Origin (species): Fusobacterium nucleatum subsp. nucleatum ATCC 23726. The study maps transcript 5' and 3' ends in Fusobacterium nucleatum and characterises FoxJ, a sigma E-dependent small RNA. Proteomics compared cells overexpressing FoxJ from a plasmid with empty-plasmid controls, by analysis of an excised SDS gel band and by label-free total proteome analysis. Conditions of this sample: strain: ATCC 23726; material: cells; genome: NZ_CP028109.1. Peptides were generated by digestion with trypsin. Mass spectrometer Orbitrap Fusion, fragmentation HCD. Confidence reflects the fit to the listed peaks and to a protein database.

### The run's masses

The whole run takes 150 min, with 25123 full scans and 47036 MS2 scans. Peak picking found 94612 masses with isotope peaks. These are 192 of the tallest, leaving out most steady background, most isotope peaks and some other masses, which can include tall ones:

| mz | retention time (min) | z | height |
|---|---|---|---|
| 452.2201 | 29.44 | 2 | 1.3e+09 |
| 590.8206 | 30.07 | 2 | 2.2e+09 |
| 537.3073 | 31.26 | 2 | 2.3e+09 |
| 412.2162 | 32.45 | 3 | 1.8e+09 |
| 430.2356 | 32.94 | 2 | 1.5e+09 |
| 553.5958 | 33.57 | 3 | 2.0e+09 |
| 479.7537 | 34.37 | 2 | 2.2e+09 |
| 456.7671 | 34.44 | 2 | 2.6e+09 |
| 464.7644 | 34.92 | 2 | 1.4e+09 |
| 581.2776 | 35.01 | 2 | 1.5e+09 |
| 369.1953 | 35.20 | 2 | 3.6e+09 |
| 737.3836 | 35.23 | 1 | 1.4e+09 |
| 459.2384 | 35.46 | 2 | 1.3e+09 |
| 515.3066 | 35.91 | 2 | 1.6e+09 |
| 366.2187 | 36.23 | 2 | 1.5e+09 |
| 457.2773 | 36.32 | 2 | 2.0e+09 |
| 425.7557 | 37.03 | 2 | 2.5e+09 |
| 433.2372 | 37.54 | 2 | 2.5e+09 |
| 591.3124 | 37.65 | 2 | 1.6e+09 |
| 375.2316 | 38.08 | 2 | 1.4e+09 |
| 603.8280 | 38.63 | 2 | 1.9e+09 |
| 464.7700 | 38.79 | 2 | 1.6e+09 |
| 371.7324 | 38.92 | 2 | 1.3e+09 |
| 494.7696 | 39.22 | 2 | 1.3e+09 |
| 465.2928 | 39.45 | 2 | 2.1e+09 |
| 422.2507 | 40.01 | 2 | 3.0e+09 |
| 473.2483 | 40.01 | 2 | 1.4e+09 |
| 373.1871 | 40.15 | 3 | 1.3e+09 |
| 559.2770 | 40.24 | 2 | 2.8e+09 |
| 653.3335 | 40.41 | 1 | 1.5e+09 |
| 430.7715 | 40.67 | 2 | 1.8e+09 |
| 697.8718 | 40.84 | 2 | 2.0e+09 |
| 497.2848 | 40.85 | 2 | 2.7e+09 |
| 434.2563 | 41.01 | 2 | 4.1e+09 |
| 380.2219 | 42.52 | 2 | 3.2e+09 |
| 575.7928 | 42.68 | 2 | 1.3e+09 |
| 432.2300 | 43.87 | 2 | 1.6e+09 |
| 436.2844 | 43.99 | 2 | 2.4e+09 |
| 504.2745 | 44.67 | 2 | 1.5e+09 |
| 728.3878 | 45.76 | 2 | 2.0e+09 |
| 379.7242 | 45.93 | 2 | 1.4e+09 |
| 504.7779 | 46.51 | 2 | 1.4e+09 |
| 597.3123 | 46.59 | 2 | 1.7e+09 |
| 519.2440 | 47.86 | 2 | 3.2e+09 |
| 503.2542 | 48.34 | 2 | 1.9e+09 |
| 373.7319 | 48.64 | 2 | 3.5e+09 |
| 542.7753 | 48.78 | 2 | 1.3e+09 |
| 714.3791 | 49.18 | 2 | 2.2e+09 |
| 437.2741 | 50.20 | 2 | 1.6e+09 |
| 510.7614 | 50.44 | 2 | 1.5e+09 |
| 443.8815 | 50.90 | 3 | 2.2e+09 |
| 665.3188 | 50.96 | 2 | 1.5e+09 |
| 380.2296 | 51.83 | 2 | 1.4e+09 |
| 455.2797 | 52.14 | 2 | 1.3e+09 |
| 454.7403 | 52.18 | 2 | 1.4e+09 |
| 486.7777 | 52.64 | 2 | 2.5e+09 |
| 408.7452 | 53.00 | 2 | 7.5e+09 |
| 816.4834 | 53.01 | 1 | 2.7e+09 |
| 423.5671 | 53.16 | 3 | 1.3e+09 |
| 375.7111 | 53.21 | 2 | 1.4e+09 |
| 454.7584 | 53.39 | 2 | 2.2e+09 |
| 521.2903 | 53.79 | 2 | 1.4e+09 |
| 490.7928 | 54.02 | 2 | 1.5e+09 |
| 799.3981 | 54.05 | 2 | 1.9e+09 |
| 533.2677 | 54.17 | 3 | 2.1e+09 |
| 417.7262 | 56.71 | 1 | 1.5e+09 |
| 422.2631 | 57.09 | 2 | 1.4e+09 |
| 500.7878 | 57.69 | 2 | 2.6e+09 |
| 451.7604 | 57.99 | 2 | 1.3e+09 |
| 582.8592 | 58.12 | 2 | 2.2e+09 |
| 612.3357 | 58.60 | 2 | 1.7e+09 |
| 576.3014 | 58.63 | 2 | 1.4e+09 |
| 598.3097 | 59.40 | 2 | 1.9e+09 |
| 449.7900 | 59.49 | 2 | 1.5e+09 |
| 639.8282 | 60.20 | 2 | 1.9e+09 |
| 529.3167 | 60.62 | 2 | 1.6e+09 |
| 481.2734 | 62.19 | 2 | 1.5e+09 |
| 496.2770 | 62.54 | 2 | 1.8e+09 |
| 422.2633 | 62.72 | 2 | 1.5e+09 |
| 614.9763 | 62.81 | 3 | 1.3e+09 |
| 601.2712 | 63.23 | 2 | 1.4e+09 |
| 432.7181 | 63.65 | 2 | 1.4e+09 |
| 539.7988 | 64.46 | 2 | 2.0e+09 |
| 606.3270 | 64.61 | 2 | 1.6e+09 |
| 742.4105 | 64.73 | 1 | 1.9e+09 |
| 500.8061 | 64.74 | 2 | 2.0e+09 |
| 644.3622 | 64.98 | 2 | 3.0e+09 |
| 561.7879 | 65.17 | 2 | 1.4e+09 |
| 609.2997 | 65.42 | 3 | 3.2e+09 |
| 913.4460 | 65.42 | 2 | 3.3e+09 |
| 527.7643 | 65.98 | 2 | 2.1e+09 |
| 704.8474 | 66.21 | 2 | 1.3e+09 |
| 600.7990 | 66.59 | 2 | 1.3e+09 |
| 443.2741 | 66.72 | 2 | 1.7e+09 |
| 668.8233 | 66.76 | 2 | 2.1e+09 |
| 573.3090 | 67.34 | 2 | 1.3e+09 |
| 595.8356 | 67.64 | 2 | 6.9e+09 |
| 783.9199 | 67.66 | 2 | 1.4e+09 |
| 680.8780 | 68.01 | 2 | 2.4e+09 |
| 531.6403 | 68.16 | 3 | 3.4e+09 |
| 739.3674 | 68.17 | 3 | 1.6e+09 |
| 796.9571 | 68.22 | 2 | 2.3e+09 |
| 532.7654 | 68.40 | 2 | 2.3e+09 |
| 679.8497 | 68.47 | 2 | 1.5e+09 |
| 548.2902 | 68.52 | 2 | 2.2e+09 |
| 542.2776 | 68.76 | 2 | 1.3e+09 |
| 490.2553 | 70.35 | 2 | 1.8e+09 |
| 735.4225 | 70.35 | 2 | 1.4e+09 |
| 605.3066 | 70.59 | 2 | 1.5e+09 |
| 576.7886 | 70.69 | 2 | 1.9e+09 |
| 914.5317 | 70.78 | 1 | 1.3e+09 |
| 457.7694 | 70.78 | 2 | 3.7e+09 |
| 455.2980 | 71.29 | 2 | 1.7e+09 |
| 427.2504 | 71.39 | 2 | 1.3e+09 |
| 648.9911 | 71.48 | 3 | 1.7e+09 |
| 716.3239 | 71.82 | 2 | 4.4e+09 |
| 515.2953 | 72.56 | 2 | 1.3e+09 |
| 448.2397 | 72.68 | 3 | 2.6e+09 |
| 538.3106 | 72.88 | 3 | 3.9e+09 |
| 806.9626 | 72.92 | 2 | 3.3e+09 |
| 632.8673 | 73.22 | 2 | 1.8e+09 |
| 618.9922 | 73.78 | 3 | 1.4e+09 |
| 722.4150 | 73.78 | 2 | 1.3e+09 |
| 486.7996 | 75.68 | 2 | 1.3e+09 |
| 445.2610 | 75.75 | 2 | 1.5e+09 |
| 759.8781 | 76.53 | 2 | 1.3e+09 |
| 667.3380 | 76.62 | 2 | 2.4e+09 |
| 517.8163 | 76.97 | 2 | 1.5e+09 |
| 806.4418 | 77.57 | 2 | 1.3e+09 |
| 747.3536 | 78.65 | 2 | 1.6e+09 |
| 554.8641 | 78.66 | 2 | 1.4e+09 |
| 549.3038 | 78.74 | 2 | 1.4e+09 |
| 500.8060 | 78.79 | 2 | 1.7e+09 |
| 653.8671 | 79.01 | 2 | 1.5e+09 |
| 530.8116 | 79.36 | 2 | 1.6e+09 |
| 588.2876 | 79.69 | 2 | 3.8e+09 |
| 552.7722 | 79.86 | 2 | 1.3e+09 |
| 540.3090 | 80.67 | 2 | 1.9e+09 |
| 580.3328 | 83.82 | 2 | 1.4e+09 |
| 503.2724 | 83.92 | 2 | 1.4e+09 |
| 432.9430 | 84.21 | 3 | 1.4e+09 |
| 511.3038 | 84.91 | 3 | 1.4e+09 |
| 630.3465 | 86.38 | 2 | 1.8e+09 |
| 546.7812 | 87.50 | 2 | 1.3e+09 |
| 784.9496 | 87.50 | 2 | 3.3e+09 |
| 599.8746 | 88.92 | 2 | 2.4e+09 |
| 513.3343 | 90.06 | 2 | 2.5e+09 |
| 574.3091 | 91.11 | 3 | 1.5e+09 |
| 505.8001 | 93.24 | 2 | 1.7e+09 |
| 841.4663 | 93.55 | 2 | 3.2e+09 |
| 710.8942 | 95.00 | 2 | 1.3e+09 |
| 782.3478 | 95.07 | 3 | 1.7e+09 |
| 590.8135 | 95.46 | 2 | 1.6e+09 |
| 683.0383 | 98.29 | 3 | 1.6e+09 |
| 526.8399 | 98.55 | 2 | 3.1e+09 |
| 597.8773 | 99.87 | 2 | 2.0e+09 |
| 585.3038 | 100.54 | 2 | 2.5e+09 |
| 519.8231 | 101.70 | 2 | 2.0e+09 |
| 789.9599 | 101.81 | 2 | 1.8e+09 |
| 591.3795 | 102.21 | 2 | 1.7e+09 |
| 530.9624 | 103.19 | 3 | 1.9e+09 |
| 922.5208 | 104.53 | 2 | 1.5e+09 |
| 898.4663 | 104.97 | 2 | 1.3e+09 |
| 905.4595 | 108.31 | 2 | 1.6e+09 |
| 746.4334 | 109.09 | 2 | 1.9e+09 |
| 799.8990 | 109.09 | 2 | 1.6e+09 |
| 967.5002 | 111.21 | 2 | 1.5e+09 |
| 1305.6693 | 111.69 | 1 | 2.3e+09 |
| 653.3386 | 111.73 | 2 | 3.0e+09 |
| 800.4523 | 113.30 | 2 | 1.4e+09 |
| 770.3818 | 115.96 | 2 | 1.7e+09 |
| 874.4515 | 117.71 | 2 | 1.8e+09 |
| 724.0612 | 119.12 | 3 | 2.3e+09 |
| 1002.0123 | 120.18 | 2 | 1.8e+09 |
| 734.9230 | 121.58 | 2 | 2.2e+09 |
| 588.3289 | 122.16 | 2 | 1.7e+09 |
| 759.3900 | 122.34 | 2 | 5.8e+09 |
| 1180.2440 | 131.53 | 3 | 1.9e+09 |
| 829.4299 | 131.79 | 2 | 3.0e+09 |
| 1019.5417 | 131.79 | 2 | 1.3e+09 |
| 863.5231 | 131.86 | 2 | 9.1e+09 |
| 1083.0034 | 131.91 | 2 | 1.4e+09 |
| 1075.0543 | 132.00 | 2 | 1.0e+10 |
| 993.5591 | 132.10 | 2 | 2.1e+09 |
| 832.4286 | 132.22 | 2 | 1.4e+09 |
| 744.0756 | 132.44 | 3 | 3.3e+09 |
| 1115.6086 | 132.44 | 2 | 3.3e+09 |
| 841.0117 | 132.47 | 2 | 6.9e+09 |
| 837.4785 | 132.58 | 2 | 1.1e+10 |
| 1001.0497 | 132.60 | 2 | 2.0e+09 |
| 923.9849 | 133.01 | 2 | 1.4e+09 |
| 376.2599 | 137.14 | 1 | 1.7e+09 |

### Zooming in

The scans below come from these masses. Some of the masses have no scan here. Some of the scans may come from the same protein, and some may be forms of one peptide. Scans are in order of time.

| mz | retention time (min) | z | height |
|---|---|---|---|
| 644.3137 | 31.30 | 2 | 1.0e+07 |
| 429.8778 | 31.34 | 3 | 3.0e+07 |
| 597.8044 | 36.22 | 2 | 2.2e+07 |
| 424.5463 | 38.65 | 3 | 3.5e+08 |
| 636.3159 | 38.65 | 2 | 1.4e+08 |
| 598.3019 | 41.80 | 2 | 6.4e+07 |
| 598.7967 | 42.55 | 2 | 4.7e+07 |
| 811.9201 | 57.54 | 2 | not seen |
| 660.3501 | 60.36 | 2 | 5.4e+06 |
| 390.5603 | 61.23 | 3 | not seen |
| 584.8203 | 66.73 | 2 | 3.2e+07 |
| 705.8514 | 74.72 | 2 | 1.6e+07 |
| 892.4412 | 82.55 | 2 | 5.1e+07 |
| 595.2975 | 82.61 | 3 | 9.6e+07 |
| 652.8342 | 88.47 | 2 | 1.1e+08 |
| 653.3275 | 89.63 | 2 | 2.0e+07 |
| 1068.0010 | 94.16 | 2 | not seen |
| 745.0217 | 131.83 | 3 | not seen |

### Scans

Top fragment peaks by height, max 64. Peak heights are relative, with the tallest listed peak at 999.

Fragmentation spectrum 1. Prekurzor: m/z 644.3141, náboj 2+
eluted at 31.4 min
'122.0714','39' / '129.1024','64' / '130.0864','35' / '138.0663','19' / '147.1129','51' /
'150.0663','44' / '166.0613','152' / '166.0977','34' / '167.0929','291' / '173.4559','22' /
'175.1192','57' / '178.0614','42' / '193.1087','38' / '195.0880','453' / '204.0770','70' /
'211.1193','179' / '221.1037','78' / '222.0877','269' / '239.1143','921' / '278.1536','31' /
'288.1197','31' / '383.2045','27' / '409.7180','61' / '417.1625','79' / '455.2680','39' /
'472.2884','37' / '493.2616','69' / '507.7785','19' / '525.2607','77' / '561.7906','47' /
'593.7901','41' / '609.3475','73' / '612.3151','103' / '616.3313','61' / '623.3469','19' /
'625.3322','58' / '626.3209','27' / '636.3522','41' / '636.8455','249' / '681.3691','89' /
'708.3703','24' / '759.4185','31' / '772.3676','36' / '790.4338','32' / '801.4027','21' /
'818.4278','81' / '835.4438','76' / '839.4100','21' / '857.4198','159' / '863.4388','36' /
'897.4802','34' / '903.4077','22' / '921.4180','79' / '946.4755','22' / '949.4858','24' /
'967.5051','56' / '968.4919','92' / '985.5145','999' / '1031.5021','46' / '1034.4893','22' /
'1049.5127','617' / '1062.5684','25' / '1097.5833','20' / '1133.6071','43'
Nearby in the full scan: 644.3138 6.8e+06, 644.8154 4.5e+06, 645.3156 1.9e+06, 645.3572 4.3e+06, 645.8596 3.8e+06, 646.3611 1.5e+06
Plausible peptides:
- THPERLEM[+15.9949]MK [95%]
Fragment ions: 147.1129 y1 | 278.1536 y2 | 1049.5127 y8 | 525.2607 y8++ | 593.7901 y9++ | 239.1143 b2 | 863.4388 b7 | 129.1024 y1-H2O | 130.0864 y1-NH3 | 759.4185 y6-CH4SO | 985.5145 y8-CH4SO | 1031.5021 y8-H2O | 493.2616 y8-CH4SO++ | 561.7906 y9-CH4SO++ | 221.1037 b2-H2O | 946.4755 b8-CH4SO | 211.1193 a2 | 835.4438 a7 | 612.3151 precursor-CH4SO++ | 383.2045 int(PER) | 625.3322 int(PERLE) | 772.3676 int(PERLEM[+15.9949])

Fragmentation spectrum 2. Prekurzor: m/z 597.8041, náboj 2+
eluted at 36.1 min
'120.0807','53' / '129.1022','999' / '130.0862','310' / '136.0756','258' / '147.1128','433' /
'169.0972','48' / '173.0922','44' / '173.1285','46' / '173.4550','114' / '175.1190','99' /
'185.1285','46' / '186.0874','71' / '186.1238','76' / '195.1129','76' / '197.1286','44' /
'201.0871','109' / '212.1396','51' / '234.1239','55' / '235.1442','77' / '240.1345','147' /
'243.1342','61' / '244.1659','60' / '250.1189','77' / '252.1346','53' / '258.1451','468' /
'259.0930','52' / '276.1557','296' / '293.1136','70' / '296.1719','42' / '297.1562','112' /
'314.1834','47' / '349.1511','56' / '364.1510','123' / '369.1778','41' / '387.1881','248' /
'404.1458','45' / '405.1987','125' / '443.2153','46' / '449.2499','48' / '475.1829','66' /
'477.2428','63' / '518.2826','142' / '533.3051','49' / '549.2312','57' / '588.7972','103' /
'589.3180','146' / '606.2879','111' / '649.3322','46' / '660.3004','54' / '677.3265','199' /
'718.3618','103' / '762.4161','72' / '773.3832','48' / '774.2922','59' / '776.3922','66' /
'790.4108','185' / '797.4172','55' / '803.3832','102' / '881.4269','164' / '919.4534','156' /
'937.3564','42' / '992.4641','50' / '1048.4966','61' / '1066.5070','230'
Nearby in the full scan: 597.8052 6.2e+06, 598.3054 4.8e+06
Plausible peptides:
- KGQYEALEEK [99%]
Fragment ions: 147.1128 y1 | 276.1557 y2 | 405.1987 y3 | 518.2826 y4 | 589.3180 y5 | 718.3618 y6 | 881.4269 y7 | 1066.5070 y9 | 186.1238 b2 | 314.1834 b3 | 477.2428 b4 | 606.2879 b5 | 677.3265 b6 | 790.4108 b7 | 919.4534 b8 | 1048.4966 b9 | 129.1022 y1-H2O | 130.0862 y1-NH3 | 258.1451 y2-H2O | 387.1881 y3-H2O | 992.4641 y8-NH3 | 169.0972 b2-NH3 | 296.1719 b3-H2O | 297.1562 b3-NH3 | 660.3004 b6-NH3 | 773.3832 b7-NH3 | 449.2499 a4 | 649.3322 a6 | 762.4161 a7 | 588.7972 precursor-H2O++ | 173.0922 int(EA-CO) | 185.1285 int(AL) | 186.0874 int(GQ) | 201.0871 int(EA) | 243.1342 int(LE) | 259.0930 int(EE) | 293.1136 int(YE) | 349.1511 int(GQY) | 364.1510 int(YEA) | 443.2153 int(EALE) | 136.0756 immonium Y

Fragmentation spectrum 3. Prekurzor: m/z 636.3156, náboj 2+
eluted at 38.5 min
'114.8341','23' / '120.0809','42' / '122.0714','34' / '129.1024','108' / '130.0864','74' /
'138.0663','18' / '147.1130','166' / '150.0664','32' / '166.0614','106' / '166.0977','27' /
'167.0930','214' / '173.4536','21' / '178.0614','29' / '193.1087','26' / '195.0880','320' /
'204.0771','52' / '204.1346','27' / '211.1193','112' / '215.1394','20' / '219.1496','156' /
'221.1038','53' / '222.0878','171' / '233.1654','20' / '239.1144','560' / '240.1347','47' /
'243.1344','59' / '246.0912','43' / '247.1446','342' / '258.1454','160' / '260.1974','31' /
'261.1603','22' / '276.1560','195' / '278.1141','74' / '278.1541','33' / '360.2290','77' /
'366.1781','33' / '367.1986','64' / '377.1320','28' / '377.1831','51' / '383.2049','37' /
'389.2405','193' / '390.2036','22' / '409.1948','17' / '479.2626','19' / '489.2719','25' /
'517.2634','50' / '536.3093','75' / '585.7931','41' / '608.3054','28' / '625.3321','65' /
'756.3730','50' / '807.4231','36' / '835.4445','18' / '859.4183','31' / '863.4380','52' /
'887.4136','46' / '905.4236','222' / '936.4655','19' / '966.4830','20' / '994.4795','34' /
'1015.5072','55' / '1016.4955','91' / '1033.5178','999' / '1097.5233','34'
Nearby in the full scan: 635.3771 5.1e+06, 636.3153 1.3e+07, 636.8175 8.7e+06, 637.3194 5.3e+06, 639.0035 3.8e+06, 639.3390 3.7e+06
Against scan 1, this peptide measures about 16.00 Da lighter. The peaks in common include that scan's b2, b7, y1 and y2. Shifted by that mass, divided by the ion's charge: that scan's y8 to 1033.5178, y8++ to 517.2634, y9++ to 585.7931.
Plausible peptides:
- THPERLEMMK [99%]
Fragment ions: 147.1130 y1 | 278.1541 y2 | 409.1948 y3 | 807.4231 y6 | 936.4655 y7 | 1033.5178 y8 | 517.2634 y8++ | 585.7931 y9++ | 239.1144 b2 | 863.4380 b7 | 994.4795 b8 | 129.1024 y1-H2O | 130.0864 y1-NH3 | 1015.5072 y8-H2O | 1016.4955 y8-NH3 | 221.1038 b2-H2O | 211.1193 a2 | 835.4445 a7 | 966.4830 a8 | 215.1394 int(LE-CO) | 243.1344 int(LE) | 383.2049 int(PER) | 625.3321 int(PERLE) | 756.3730 int(PERLEM)

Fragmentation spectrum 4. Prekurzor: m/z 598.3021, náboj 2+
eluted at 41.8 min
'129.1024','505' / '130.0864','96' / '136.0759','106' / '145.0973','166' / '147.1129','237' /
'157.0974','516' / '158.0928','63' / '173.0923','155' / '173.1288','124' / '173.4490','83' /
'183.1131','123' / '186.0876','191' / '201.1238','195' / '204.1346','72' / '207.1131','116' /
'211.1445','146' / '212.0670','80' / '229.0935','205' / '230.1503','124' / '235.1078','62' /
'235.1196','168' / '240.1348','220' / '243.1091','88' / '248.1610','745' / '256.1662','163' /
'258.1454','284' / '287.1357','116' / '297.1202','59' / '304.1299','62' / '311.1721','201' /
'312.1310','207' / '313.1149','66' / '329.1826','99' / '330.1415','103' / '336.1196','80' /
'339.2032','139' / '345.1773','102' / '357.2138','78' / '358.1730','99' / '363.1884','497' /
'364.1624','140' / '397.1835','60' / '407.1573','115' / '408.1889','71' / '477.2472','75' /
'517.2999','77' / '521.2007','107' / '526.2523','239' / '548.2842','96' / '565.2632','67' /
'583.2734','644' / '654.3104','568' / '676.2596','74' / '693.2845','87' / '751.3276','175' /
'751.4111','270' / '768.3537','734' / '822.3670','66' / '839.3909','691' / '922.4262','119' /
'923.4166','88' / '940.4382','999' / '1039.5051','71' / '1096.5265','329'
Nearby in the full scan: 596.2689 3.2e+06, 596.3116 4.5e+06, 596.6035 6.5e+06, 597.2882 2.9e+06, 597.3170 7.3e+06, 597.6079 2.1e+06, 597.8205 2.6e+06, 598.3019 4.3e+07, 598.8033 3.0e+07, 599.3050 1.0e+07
Plausible peptides:
- VGVTANAGYDTK [99%]
Fragment ions: 147.1129 y1 | 248.1610 y2 | 363.1884 y3 | 526.2523 y4 | 583.2734 y5 | 654.3104 y6 | 768.3537 y7 | 839.3909 y8 | 940.4382 y9 | 1039.5051 y10 | 1096.5265 y11 | 157.0974 b2 | 256.1662 b3 | 357.2138 b4 | 130.0864 y1-NH3 | 230.1503 y2-H2O | 345.1773 y3-H2O | 565.2632 y5-H2O | 751.3276 y7-NH3 | 822.3670 y8-NH3 | 922.4262 y9-H2O | 923.4166 y9-NH3 | 339.2032 b4-H2O | 129.1024 a2 | 145.0973 int(TA-CO) | 158.0928 int(AN-CO) | 173.0923 int(TA) | 173.1288 int(VT-CO) | 183.1131 int(VT-H2O) | 186.0876 int(AN) | 201.1238 int(VT) | 240.1348 int(GVT-H2O) | 243.1091 int(NAG) | 258.1454 int(GVT) | 287.1357 int(TAN) | 329.1826 int(GVTA) | 336.1196 int(GYD) | 358.1730 int(TANA) | 407.1573 int(AGYD) | 136.0759 immonium Y

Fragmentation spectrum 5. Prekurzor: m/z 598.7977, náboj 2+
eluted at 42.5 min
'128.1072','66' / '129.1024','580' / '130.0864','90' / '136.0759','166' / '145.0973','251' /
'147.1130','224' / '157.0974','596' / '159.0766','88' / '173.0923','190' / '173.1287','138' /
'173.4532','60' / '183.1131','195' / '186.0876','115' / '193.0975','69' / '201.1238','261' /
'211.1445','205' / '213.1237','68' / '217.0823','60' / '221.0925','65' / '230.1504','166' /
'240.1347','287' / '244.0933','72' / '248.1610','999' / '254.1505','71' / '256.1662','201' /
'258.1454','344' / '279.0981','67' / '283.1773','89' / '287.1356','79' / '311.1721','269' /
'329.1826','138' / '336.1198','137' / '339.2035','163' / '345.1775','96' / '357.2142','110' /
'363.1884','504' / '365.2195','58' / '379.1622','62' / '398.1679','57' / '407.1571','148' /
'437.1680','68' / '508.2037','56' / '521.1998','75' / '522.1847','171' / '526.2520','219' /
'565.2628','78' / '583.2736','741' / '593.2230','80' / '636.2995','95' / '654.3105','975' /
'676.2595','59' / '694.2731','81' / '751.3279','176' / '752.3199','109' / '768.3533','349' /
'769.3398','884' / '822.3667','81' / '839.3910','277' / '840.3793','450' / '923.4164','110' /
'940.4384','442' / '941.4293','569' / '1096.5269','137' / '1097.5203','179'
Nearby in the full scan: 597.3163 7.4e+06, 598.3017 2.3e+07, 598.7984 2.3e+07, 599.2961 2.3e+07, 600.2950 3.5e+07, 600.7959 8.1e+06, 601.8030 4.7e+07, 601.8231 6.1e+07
Plausible peptides:
- VGVTANAGYDTK with an M+1 precursor [60%]
- VGVTAN[+0.9840]AGYDTK [30%]
A deamidated peptide is hard to tell from a heavier isotope of the unmodified one.
Fragment ions (best match): 147.1130 y1 | 248.1610 y2 | 363.1884 y3 | 526.2520 y4 | 583.2736 y5 | 654.3105 y6 | 768.3533 y7 | 839.3910 y8 | 940.4384 y9 | 1096.5269 y11 | 157.0974 b2 | 256.1662 b3 | 357.2142 b4 | 130.0864 y1-NH3 | 230.1504 y2-H2O | 345.1775 y3-H2O | 565.2628 y5-H2O | 636.2995 y6-H2O | 751.3279 y7-NH3 | 822.3667 y8-NH3 | 923.4164 y9-NH3 | 339.2035 b4-H2O | 129.1024 a2 | 145.0973 int(TA-CO) | 173.0923 int(TA) | 173.1287 int(VT-CO) | 183.1131 int(VT-H2O) | 186.0876 int(AN) | 193.0975 int(GY-CO) | 201.1238 int(VT) | 217.0823 int(DT) | 221.0925 int(GY) | 240.1347 int(GVT-H2O) | 258.1454 int(GVT) | 279.0981 int(YD) | 287.1356 int(TAN) | 329.1826 int(GVTA) | 336.1198 int(GYD) | 407.1571 int(AGYD) | 437.1680 int(GYDT) | 136.0759 immonium Y

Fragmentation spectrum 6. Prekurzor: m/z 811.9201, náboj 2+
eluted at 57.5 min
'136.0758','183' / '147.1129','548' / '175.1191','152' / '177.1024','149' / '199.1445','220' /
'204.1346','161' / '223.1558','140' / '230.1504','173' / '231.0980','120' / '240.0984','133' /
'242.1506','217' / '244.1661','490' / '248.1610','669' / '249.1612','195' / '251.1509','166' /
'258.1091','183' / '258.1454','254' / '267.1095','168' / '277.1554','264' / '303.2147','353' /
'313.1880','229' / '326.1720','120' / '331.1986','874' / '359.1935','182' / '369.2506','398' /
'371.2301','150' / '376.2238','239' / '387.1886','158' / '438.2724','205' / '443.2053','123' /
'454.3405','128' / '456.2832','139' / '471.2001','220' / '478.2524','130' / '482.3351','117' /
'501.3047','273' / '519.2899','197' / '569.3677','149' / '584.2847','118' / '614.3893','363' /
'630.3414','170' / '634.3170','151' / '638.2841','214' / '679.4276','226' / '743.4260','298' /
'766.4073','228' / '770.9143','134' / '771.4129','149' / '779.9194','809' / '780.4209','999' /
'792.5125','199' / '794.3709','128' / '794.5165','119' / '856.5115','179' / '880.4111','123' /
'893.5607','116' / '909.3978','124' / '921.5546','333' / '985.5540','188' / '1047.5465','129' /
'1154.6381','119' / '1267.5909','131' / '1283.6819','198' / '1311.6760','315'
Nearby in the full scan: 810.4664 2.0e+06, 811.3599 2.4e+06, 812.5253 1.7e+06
Plausible peptides:
- M[+15.9949]RVQVILEC[+57.0215]TETK [99%]
Fragment ions: 147.1129 y1 | 248.1610 y2 | 478.2524 y4 | 638.2841 y5 | 880.4111 y7 | 630.3414 b5 | 743.4260 b6 | 856.5115 b7 | 985.5540 b8 | 230.1504 y2-H2O | 359.1935 y3-H2O | 679.4276 b6-CH4SO | 792.5125 b7-CH4SO | 921.5546 b8-CH4SO | 1311.6760 b11-CH4SO | 779.9194 precursor-CH4SO++ | 780.4209 precursor-CH4SO++ iso1

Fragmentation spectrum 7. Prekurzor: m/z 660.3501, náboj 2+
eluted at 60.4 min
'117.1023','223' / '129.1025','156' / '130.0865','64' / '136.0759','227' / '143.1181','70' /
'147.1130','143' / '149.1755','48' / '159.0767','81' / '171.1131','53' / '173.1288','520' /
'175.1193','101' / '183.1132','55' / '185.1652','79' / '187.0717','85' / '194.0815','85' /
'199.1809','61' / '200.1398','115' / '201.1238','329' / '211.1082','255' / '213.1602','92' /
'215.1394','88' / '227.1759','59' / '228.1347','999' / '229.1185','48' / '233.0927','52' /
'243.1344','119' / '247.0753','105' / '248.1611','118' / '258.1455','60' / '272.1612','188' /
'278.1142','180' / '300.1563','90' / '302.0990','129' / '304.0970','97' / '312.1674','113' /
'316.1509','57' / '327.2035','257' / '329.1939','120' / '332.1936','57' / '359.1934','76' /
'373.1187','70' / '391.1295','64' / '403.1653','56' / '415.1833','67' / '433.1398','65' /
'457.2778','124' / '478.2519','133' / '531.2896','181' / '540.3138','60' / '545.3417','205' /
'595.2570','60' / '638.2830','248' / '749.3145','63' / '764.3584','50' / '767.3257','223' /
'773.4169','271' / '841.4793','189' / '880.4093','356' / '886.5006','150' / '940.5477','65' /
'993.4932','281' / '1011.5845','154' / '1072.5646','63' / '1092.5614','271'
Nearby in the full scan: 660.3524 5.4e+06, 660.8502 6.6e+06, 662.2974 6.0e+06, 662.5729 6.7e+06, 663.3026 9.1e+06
Relative to scan 6, the neutral mass is about 303.14 Da lighter. Recurring here: that scan's y1, y2, y4, y5 and y7. Shifted by that mass: that scan's b5 to 327.2035 (b3 here).
Plausible peptides:
- VQVILEC[+57.0215]TETK [99%]
Fragment ions: 147.1130 y1 | 248.1611 y2 | 478.2519 y4 | 638.2830 y5 | 767.3257 y6 | 880.4093 y7 | 993.4932 y8 | 1092.5614 y9 | 228.1347 b2 | 327.2035 b3 | 129.1025 y1-H2O | 130.0865 y1-NH3 | 359.1934 y3-H2O | 749.3145 y6-H2O | 211.1082 b2-NH3 | 200.1398 a2 | 373.1187 int(EC[+57.0215]T-H2O) | 391.1295 int(EC[+57.0215]T) | 403.1653 int(LEC[+57.0215])

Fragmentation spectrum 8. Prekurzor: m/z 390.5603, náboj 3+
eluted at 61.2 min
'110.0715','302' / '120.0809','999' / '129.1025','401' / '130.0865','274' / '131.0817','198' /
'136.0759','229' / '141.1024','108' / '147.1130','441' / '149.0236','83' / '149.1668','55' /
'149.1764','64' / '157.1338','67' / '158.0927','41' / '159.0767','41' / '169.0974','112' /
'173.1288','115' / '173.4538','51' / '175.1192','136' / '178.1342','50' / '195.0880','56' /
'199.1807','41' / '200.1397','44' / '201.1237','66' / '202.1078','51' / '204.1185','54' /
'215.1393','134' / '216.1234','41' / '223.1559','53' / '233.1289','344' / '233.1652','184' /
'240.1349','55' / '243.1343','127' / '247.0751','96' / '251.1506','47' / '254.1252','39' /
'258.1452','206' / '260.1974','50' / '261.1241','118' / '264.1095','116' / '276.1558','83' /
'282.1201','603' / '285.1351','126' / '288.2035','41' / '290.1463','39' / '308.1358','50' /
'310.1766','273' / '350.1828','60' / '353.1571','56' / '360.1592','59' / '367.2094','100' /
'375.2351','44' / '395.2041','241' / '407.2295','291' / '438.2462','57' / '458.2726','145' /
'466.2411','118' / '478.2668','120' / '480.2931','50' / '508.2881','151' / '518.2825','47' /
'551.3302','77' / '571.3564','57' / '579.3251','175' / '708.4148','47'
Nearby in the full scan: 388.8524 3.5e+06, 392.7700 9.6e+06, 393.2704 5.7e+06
Plausible peptides:
- SGHILAIAPYK [99%]
Fragment ions: 147.1130 y1 | 310.1766 y2 | 407.2295 y3 | 204.1185 y3++ | 478.2668 y4 | 282.1201 b3 | 395.2041 b4 | 508.2881 b5 | 579.3251 b6 | 129.1025 y1-H2O | 130.0865 y1-NH3 | 264.1095 b3-H2O | 254.1252 a3 | 367.2094 a4 | 480.2931 a5 | 551.3302 a6 | 110.0715 immonium H | 136.0759 immonium Y

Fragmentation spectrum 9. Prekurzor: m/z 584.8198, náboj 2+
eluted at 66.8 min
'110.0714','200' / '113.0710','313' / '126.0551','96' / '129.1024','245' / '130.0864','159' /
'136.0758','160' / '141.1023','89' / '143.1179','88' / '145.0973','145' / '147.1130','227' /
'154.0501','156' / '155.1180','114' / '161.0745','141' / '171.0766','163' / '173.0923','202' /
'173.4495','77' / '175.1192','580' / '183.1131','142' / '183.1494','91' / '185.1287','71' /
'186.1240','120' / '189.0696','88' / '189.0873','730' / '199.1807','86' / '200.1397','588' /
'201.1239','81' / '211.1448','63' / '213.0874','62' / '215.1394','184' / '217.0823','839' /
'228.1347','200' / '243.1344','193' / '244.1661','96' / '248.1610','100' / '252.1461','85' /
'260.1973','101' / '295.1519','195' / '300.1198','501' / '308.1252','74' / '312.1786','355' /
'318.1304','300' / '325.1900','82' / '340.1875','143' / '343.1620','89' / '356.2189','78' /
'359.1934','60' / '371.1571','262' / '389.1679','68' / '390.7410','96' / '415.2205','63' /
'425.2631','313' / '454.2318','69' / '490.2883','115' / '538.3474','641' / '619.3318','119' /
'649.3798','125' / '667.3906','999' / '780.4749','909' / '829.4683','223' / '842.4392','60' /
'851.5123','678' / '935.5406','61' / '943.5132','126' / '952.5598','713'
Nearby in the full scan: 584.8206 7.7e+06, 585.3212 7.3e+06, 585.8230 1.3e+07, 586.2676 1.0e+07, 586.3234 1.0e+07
Plausible peptides:
- SETALELIHR [99%]
Fragment ions: 175.1192 y1 | 312.1786 y2 | 425.2631 y3 | 538.3474 y4 | 667.3906 y5 | 780.4749 y6 | 390.7410 y6++ | 851.5123 y7 | 952.5598 y8 | 217.0823 b2 | 318.1304 b3 | 389.1679 b4 | 295.1519 y2-NH3 | 649.3798 y5-H2O | 325.1900 y5-H2O++ | 935.5406 y8-NH3 | 300.1198 b3-H2O | 371.1571 b4-H2O | 189.0873 a2 | 145.0973 int(TA-CO) | 173.0923 int(TA) | 185.1287 int(AL) | 215.1394 int(LE-CO) | 243.1344 int(LE) | 356.2189 int(LEL) | 415.2205 int(ETAL) | 110.0714 immonium H

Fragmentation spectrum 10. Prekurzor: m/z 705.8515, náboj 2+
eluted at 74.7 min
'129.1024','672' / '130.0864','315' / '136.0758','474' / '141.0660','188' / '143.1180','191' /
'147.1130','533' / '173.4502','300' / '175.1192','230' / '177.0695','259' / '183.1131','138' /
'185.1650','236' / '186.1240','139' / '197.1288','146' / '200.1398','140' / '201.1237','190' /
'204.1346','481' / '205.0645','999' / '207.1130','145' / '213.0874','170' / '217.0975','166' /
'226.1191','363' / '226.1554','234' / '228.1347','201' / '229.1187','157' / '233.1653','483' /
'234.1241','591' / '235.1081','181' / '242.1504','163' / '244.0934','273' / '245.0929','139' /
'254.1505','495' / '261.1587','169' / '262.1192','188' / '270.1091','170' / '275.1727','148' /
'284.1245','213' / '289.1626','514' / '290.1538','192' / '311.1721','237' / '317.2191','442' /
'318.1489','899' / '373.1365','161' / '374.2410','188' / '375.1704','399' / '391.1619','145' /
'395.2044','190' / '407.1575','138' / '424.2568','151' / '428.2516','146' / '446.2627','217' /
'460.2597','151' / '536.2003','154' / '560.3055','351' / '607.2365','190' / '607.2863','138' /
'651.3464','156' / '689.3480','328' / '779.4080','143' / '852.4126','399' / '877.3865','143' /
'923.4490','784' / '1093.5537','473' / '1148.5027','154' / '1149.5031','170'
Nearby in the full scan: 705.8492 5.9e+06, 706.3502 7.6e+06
Plausible peptides:
- M[+15.9949]GLGIAYENELGK [99%]
Fragment ions: 147.1130 y1 | 204.1346 y2 | 317.2191 y3 | 446.2627 y4 | 560.3055 y5 | 689.3480 y6 | 852.4126 y7 | 923.4490 y8 | 1093.5537 y10 | 205.0645 b2 | 318.1489 b3 | 375.1704 b4 | 129.1024 y1-H2O | 130.0864 y1-NH3 | 186.1240 y2-H2O | 428.2516 y4-H2O | 141.0660 b2-CH4SO | 254.1505 b3-CH4SO | 311.1721 b4-CH4SO | 424.2568 b5-CH4SO | 177.0695 a2 | 290.1538 a3 | 207.1130 int(AY-CO) | 228.1347 int(GLG) | 235.1081 int(AY) | 242.1504 int(GIA) | 244.0934 int(EN) | 373.1365 int(ENE) | 407.1575 int(YEN) | 536.2003 int(YENE) | 136.0758 immonium Y
Probable second peptide in the scan: NFEELQNYNIK [z=2] - 262.1192 b2 | 374.2410 y3 | 391.1619 b3 | 651.3464 y5 | 779.4080 y6

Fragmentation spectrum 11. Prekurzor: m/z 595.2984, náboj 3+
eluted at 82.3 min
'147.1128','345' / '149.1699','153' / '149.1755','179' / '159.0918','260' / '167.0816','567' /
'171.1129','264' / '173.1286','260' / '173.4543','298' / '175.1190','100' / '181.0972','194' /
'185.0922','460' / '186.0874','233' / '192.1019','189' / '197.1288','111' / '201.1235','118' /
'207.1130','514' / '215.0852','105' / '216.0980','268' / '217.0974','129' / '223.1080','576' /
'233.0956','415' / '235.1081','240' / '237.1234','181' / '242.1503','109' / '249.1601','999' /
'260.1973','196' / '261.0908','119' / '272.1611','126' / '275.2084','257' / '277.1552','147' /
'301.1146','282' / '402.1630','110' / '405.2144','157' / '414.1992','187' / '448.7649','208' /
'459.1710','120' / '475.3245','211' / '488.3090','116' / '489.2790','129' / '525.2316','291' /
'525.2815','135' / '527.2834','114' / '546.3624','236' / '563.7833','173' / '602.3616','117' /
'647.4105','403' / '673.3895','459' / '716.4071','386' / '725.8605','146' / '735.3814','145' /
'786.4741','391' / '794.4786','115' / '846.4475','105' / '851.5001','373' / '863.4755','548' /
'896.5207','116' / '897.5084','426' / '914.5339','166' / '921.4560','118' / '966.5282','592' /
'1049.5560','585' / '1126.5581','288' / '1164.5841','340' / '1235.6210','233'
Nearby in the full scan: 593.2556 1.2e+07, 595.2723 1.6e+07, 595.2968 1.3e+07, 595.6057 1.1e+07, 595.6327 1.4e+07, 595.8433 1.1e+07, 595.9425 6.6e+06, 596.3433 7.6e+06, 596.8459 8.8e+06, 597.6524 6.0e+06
Plausible peptides:
- VAYTNADWFNIRGEK [99%]
Fragment ions: 147.1128 y1 | 489.2790 y4 | 602.3616 y5 | 716.4071 y6 | 863.4755 y7 | 1049.5560 y8 | 525.2815 y8++ | 1164.5841 y9 | 1235.6210 y10 | 725.8605 y12++ | 171.1129 b2 | 846.4475 y7-NH3 | 301.1146 int(NAD) | 402.1630 int(TNAD) | 159.0918 immonium W

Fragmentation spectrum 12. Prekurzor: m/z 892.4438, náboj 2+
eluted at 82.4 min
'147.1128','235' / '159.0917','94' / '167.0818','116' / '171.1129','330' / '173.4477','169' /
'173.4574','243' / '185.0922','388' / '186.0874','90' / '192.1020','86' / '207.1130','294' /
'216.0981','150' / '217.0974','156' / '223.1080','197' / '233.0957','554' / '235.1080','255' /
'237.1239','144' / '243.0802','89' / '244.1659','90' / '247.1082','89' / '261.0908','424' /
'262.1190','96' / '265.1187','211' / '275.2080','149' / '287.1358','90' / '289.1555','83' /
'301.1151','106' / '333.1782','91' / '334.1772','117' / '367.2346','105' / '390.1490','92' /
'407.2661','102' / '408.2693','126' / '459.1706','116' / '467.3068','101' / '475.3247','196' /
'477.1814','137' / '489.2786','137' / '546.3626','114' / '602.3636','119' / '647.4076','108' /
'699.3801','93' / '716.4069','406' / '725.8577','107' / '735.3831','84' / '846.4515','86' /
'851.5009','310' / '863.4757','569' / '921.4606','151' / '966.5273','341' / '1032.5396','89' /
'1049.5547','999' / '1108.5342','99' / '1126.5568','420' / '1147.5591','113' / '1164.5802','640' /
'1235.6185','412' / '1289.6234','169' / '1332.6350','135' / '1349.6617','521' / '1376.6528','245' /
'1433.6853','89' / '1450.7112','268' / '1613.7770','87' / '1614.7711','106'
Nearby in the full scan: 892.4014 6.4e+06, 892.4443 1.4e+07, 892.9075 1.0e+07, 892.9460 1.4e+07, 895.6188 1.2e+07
The same neutral mass as scan 11, in a different charge state and at about the same time. The peaks in common include that scan's y4, y5, y6, y7, y8, y9, y10 and y12++.
Plausible peptides:
- VAYTNADWFNIRGEK [99%]
Fragment ions: 147.1128 y1 | 333.1782 y3 | 489.2786 y4 | 602.3636 y5 | 716.4069 y6 | 863.4757 y7 | 1049.5547 y8 | 1164.5802 y9 | 1235.6185 y10 | 1349.6617 y11 | 1450.7112 y12 | 725.8577 y12++ | 1613.7770 y13 | 171.1129 b2 | 334.1772 b3 | 699.3801 y6-NH3 | 846.4515 y7-NH3 | 1147.5591 y9-NH3 | 1332.6350 y11-NH3 | 186.0874 int(NA) | 207.1130 int(AY-CO) | 216.0981 int(TN) | 235.1080 int(AY) | 237.1239 int(YT-CO) | 247.1082 int(YT-H2O) | 262.1190 int(FN) | 265.1187 int(YT) | 287.1358 int(TNA) | 301.1151 int(NAD) | 159.0917 immonium W | 1614.7711 y13 iso1

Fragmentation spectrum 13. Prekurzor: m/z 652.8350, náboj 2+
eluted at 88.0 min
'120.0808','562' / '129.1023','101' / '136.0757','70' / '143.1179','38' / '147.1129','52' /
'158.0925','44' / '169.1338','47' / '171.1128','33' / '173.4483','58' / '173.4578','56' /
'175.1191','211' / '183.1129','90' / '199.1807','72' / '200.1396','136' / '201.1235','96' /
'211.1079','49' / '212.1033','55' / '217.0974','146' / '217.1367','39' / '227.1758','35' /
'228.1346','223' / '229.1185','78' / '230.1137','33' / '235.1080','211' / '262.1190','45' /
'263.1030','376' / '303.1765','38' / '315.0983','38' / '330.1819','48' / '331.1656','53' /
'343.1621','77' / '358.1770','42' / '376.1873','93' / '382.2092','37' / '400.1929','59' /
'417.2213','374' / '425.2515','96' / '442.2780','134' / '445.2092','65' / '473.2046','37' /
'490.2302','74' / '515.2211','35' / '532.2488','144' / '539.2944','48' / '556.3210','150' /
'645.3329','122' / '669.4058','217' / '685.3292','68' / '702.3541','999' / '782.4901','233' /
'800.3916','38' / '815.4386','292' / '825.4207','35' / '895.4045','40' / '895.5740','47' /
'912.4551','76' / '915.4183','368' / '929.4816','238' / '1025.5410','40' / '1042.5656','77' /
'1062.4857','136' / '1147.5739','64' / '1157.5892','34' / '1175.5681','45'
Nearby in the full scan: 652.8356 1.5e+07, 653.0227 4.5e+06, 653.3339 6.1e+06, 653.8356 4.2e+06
Plausible peptides:
- FDLNIGLDNQR [40%]
- FDLNLGLDNQR [40%]
- FDLNIGIDNQR [15%]
The sequence fits with Ile and with Leu.
Fragment ions (best match): 175.1191 y1 | 303.1765 y2 | 417.2213 y3 | 532.2488 y4 | 645.3329 y5 | 702.3541 y6 | 815.4386 y7 | 929.4816 y8 | 1042.5656 y9 | 1157.5892 y10 | 263.1030 b2 | 376.1873 b3 | 490.2302 b4 | 158.0925 y1-NH3 | 400.1929 y3-NH3 | 515.2211 y4-NH3 | 685.3292 y6-NH3 | 912.4551 y8-NH3 | 1025.5410 y9-NH3 | 358.1770 b3-H2O | 473.2046 b4-NH3 | 235.1080 a2 | 143.1179 int(IG-CO) | 171.1128 int(IG) | 200.1396 int(LN-CO) | 201.1235 int(DL-CO) | 228.1346 int(LN) | 229.1185 int(DL) | 343.1621 int(DLN) | 120.0808 immonium F

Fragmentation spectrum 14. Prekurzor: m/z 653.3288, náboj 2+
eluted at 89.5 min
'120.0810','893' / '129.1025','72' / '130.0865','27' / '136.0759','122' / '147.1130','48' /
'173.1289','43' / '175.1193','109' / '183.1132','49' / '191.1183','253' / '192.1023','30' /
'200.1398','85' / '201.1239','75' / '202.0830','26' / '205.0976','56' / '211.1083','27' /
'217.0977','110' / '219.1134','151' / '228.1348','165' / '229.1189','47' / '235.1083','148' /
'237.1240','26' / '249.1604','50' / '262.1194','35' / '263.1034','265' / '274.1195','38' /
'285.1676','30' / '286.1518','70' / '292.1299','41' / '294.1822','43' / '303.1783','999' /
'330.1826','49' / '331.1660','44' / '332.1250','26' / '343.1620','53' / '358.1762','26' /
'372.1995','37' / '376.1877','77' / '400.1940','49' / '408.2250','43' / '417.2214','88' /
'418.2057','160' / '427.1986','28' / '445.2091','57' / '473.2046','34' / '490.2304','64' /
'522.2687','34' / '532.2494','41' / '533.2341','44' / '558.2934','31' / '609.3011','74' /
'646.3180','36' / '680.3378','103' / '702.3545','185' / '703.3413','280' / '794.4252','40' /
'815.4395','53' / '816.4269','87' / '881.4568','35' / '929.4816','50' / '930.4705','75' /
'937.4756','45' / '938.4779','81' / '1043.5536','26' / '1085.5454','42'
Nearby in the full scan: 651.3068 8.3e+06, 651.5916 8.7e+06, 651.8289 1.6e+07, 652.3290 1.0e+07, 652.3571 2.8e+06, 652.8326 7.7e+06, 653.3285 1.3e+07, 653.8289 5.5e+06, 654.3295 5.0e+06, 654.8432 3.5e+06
Plausible peptides:
- FDLNIGLDN[+0.9840]QR [45%]
- FDLNLGLDN[+0.9840]QR [45%]
- FDLNIGIDN[+0.9840]QR [10%]
The sequence fits with Ile and with Leu.
Fragment ions (best match): 175.1193 y1 | 303.1783 y2 | 418.2057 y3 | 533.2341 y4 | 646.3180 y5 | 703.3413 y6 | 816.4269 y7 | 930.4705 y8 | 1043.5536 y9 | 263.1034 b2 | 376.1877 b3 | 490.2304 b4 | 285.1676 y2-H2O | 286.1518 y2-NH3 | 400.1940 y3-H2O | 358.1762 b3-H2O | 473.2046 b4-NH3 | 235.1083 a2 | 200.1398 int(LN-CO) | 201.1239 int(DL-CO) | 228.1348 int(LN) | 229.1189 int(DL) | 343.1620 int(DLN) | 120.0810 immonium F

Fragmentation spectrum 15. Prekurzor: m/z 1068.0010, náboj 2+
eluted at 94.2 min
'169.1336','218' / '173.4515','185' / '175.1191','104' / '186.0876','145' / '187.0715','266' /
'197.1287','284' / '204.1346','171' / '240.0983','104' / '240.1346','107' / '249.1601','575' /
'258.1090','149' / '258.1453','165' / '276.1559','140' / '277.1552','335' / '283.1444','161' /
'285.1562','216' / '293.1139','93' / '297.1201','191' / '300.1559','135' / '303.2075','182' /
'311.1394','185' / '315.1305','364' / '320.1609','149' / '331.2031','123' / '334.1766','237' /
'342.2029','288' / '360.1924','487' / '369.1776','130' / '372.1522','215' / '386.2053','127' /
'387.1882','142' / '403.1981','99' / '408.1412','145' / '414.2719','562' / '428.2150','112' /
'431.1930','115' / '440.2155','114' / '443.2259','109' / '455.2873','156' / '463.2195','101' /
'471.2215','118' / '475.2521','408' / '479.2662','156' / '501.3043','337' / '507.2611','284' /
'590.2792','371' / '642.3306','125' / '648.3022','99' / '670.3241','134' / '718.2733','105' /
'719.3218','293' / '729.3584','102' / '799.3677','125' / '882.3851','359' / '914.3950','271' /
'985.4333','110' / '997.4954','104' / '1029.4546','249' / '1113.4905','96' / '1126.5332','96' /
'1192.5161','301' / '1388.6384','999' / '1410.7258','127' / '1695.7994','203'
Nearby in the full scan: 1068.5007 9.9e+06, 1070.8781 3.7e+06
Plausible peptides:
- YLGEQGVPVYFYEDAQEK [99%]
Fragment ions: 276.1559 y2 | 475.2521 y4 | 590.2792 y5 | 719.3218 y6 | 882.3851 y7 | 1029.4546 y8 | 1192.5161 y9 | 1388.6384 y11 | 277.1552 b2 | 334.1766 b3 | 463.2195 b4 | 648.3022 b6 | 258.1453 y2-H2O | 386.2053 y3-H2O | 387.1882 y3-NH3 | 729.3584 b7-H2O | 249.1601 a2 | 285.1562 int(QGV) | 297.1201 int(GEQ-H2O) | 300.1559 int(LGE) | 315.1305 int(GEQ) | 360.1924 int(PVY) | 372.1522 int(GEQG) | 408.1412 int(YED) | 428.2150 int(LGEQ) | 507.2611 int(PVYF) | 670.3241 int(PVYFY) | 799.3677 int(PVYFYE)

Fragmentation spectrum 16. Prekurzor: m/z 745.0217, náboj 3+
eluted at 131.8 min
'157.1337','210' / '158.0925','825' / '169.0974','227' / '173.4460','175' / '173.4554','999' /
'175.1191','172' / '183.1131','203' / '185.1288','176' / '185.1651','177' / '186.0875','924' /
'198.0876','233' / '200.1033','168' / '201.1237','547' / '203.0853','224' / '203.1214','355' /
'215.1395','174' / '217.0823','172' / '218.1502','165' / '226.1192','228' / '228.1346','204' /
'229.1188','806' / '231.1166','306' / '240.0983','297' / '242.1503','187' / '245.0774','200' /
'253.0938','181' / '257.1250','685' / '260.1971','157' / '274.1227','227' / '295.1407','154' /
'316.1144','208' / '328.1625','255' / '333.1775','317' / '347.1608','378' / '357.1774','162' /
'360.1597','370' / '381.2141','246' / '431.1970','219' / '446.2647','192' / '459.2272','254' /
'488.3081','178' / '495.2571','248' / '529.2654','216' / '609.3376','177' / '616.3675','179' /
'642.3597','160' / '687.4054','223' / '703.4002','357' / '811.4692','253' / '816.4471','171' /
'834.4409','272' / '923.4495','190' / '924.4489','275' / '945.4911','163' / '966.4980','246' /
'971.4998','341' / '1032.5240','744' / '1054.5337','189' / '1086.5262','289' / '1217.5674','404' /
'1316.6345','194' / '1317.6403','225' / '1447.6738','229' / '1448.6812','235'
Plausible peptides:
- NAAAMVEVMVMDHMSGLLGEK [99%]
Fragment ions: 333.1775 y3 | 446.2647 y4 | 616.3675 y6 | 703.4002 y7 | 834.4409 y8 | 971.4998 y9 | 1086.5262 y10 | 1217.5674 y11 | 1316.6345 y12 | 1447.6738 y13 | 186.0875 b2 | 257.1250 b3 | 328.1625 b4 | 240.0983 b3-NH3 | 158.0925 a2 | 274.1227 int(AAM) | 360.1597 int(MVE) | 431.1970 int(AMVE) | 459.2272 int(MVEV) | 1317.6403 y12 iso1 | 1448.6812 y13 iso1
Probable second peptide in the scan: IGIASQALGIAAGALDEAINYAK [z=3] - 218.1502 y2 | 381.2141 y3 | 495.2571 y4 | 811.4692 b9 | 923.4495 y8

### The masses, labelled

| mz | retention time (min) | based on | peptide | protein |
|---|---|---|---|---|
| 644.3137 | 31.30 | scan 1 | THPERLEM[+15.9949]MK | rpmG |
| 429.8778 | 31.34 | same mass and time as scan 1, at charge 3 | THPERLEM[+15.9949]MK | rpmG |
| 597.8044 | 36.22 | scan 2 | KGQYEALEEK | ftcD |
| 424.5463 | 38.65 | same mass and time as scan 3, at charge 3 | THPERLEMMK | rpmG |
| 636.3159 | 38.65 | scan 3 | THPERLEMMK | rpmG |
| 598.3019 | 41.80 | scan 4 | VGVTANAGYDTK | Autotransporter beta-domain protein (D5RDJ8) |
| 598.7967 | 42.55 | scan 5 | VGVTANAGYDTK with an M+1 precursor (uncertain) | Autotransporter beta-domain protein (D5RDJ8) |
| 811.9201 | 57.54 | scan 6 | M[+15.9949]RVQVILEC[+57.0215]TETK | rpmG |
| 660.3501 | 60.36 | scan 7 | VQVILEC[+57.0215]TETK | rpmG |
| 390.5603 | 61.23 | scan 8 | SGHILAIAPYK | hprK |
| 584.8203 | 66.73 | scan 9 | SETALELIHR | hprK |
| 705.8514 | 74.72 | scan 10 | M[+15.9949]GLGIAYENELGK | Autotransporter beta-domain protein (D5RDJ8) |
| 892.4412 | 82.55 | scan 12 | VAYTNADWFNIRGEK | Autotransporter beta-domain protein (D5RDJ8) |
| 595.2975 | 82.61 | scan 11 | VAYTNADWFNIRGEK | Autotransporter beta-domain protein (D5RDJ8) |
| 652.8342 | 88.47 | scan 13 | FDLNIGLDNQR (I or L uncertain) | Autotransporter beta-domain protein (D5RDJ8) |
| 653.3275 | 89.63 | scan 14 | FDLNIGLDN[+0.9840]QR (I or L uncertain) | Autotransporter beta-domain protein (D5RDJ8) |
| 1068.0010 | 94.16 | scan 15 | YLGEQGVPVYFYEDAQEK | ftcD |
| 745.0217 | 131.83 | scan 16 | NAAAMVEVMVMDHMSGLLGEK | hprK |

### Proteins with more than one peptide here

- Scans 1, 3, 6 and 7: 3 peptides of Large ribosomal subunit protein bL33 (rpmG, Q8RHH9). These scans cover residues 1-13 and 25-34 of its 50 residues.
- Scans 2 and 15: 2 peptides of glutamate formimidoyltransferase (ftcD, D5RDB8). These scans cover residues 114-131 and 142-151 of its 293 residues.
- Scans 4, 5, 10, 11, 12, 13 and 14: 4 peptides of Autotransporter beta-domain protein (HMPREF0397_1283, D5RDJ8). These scans cover residues 2287-2299, 2309-2323 and 2332-2354 of its 2368 residues.
- Scans 8, 9 and 16: 3 peptides of Putative HPr kinase/phosphorylase (hprK, Q8R5N8). These scans cover residues 431-441, 487-496 and 595-615 of its 615 residues.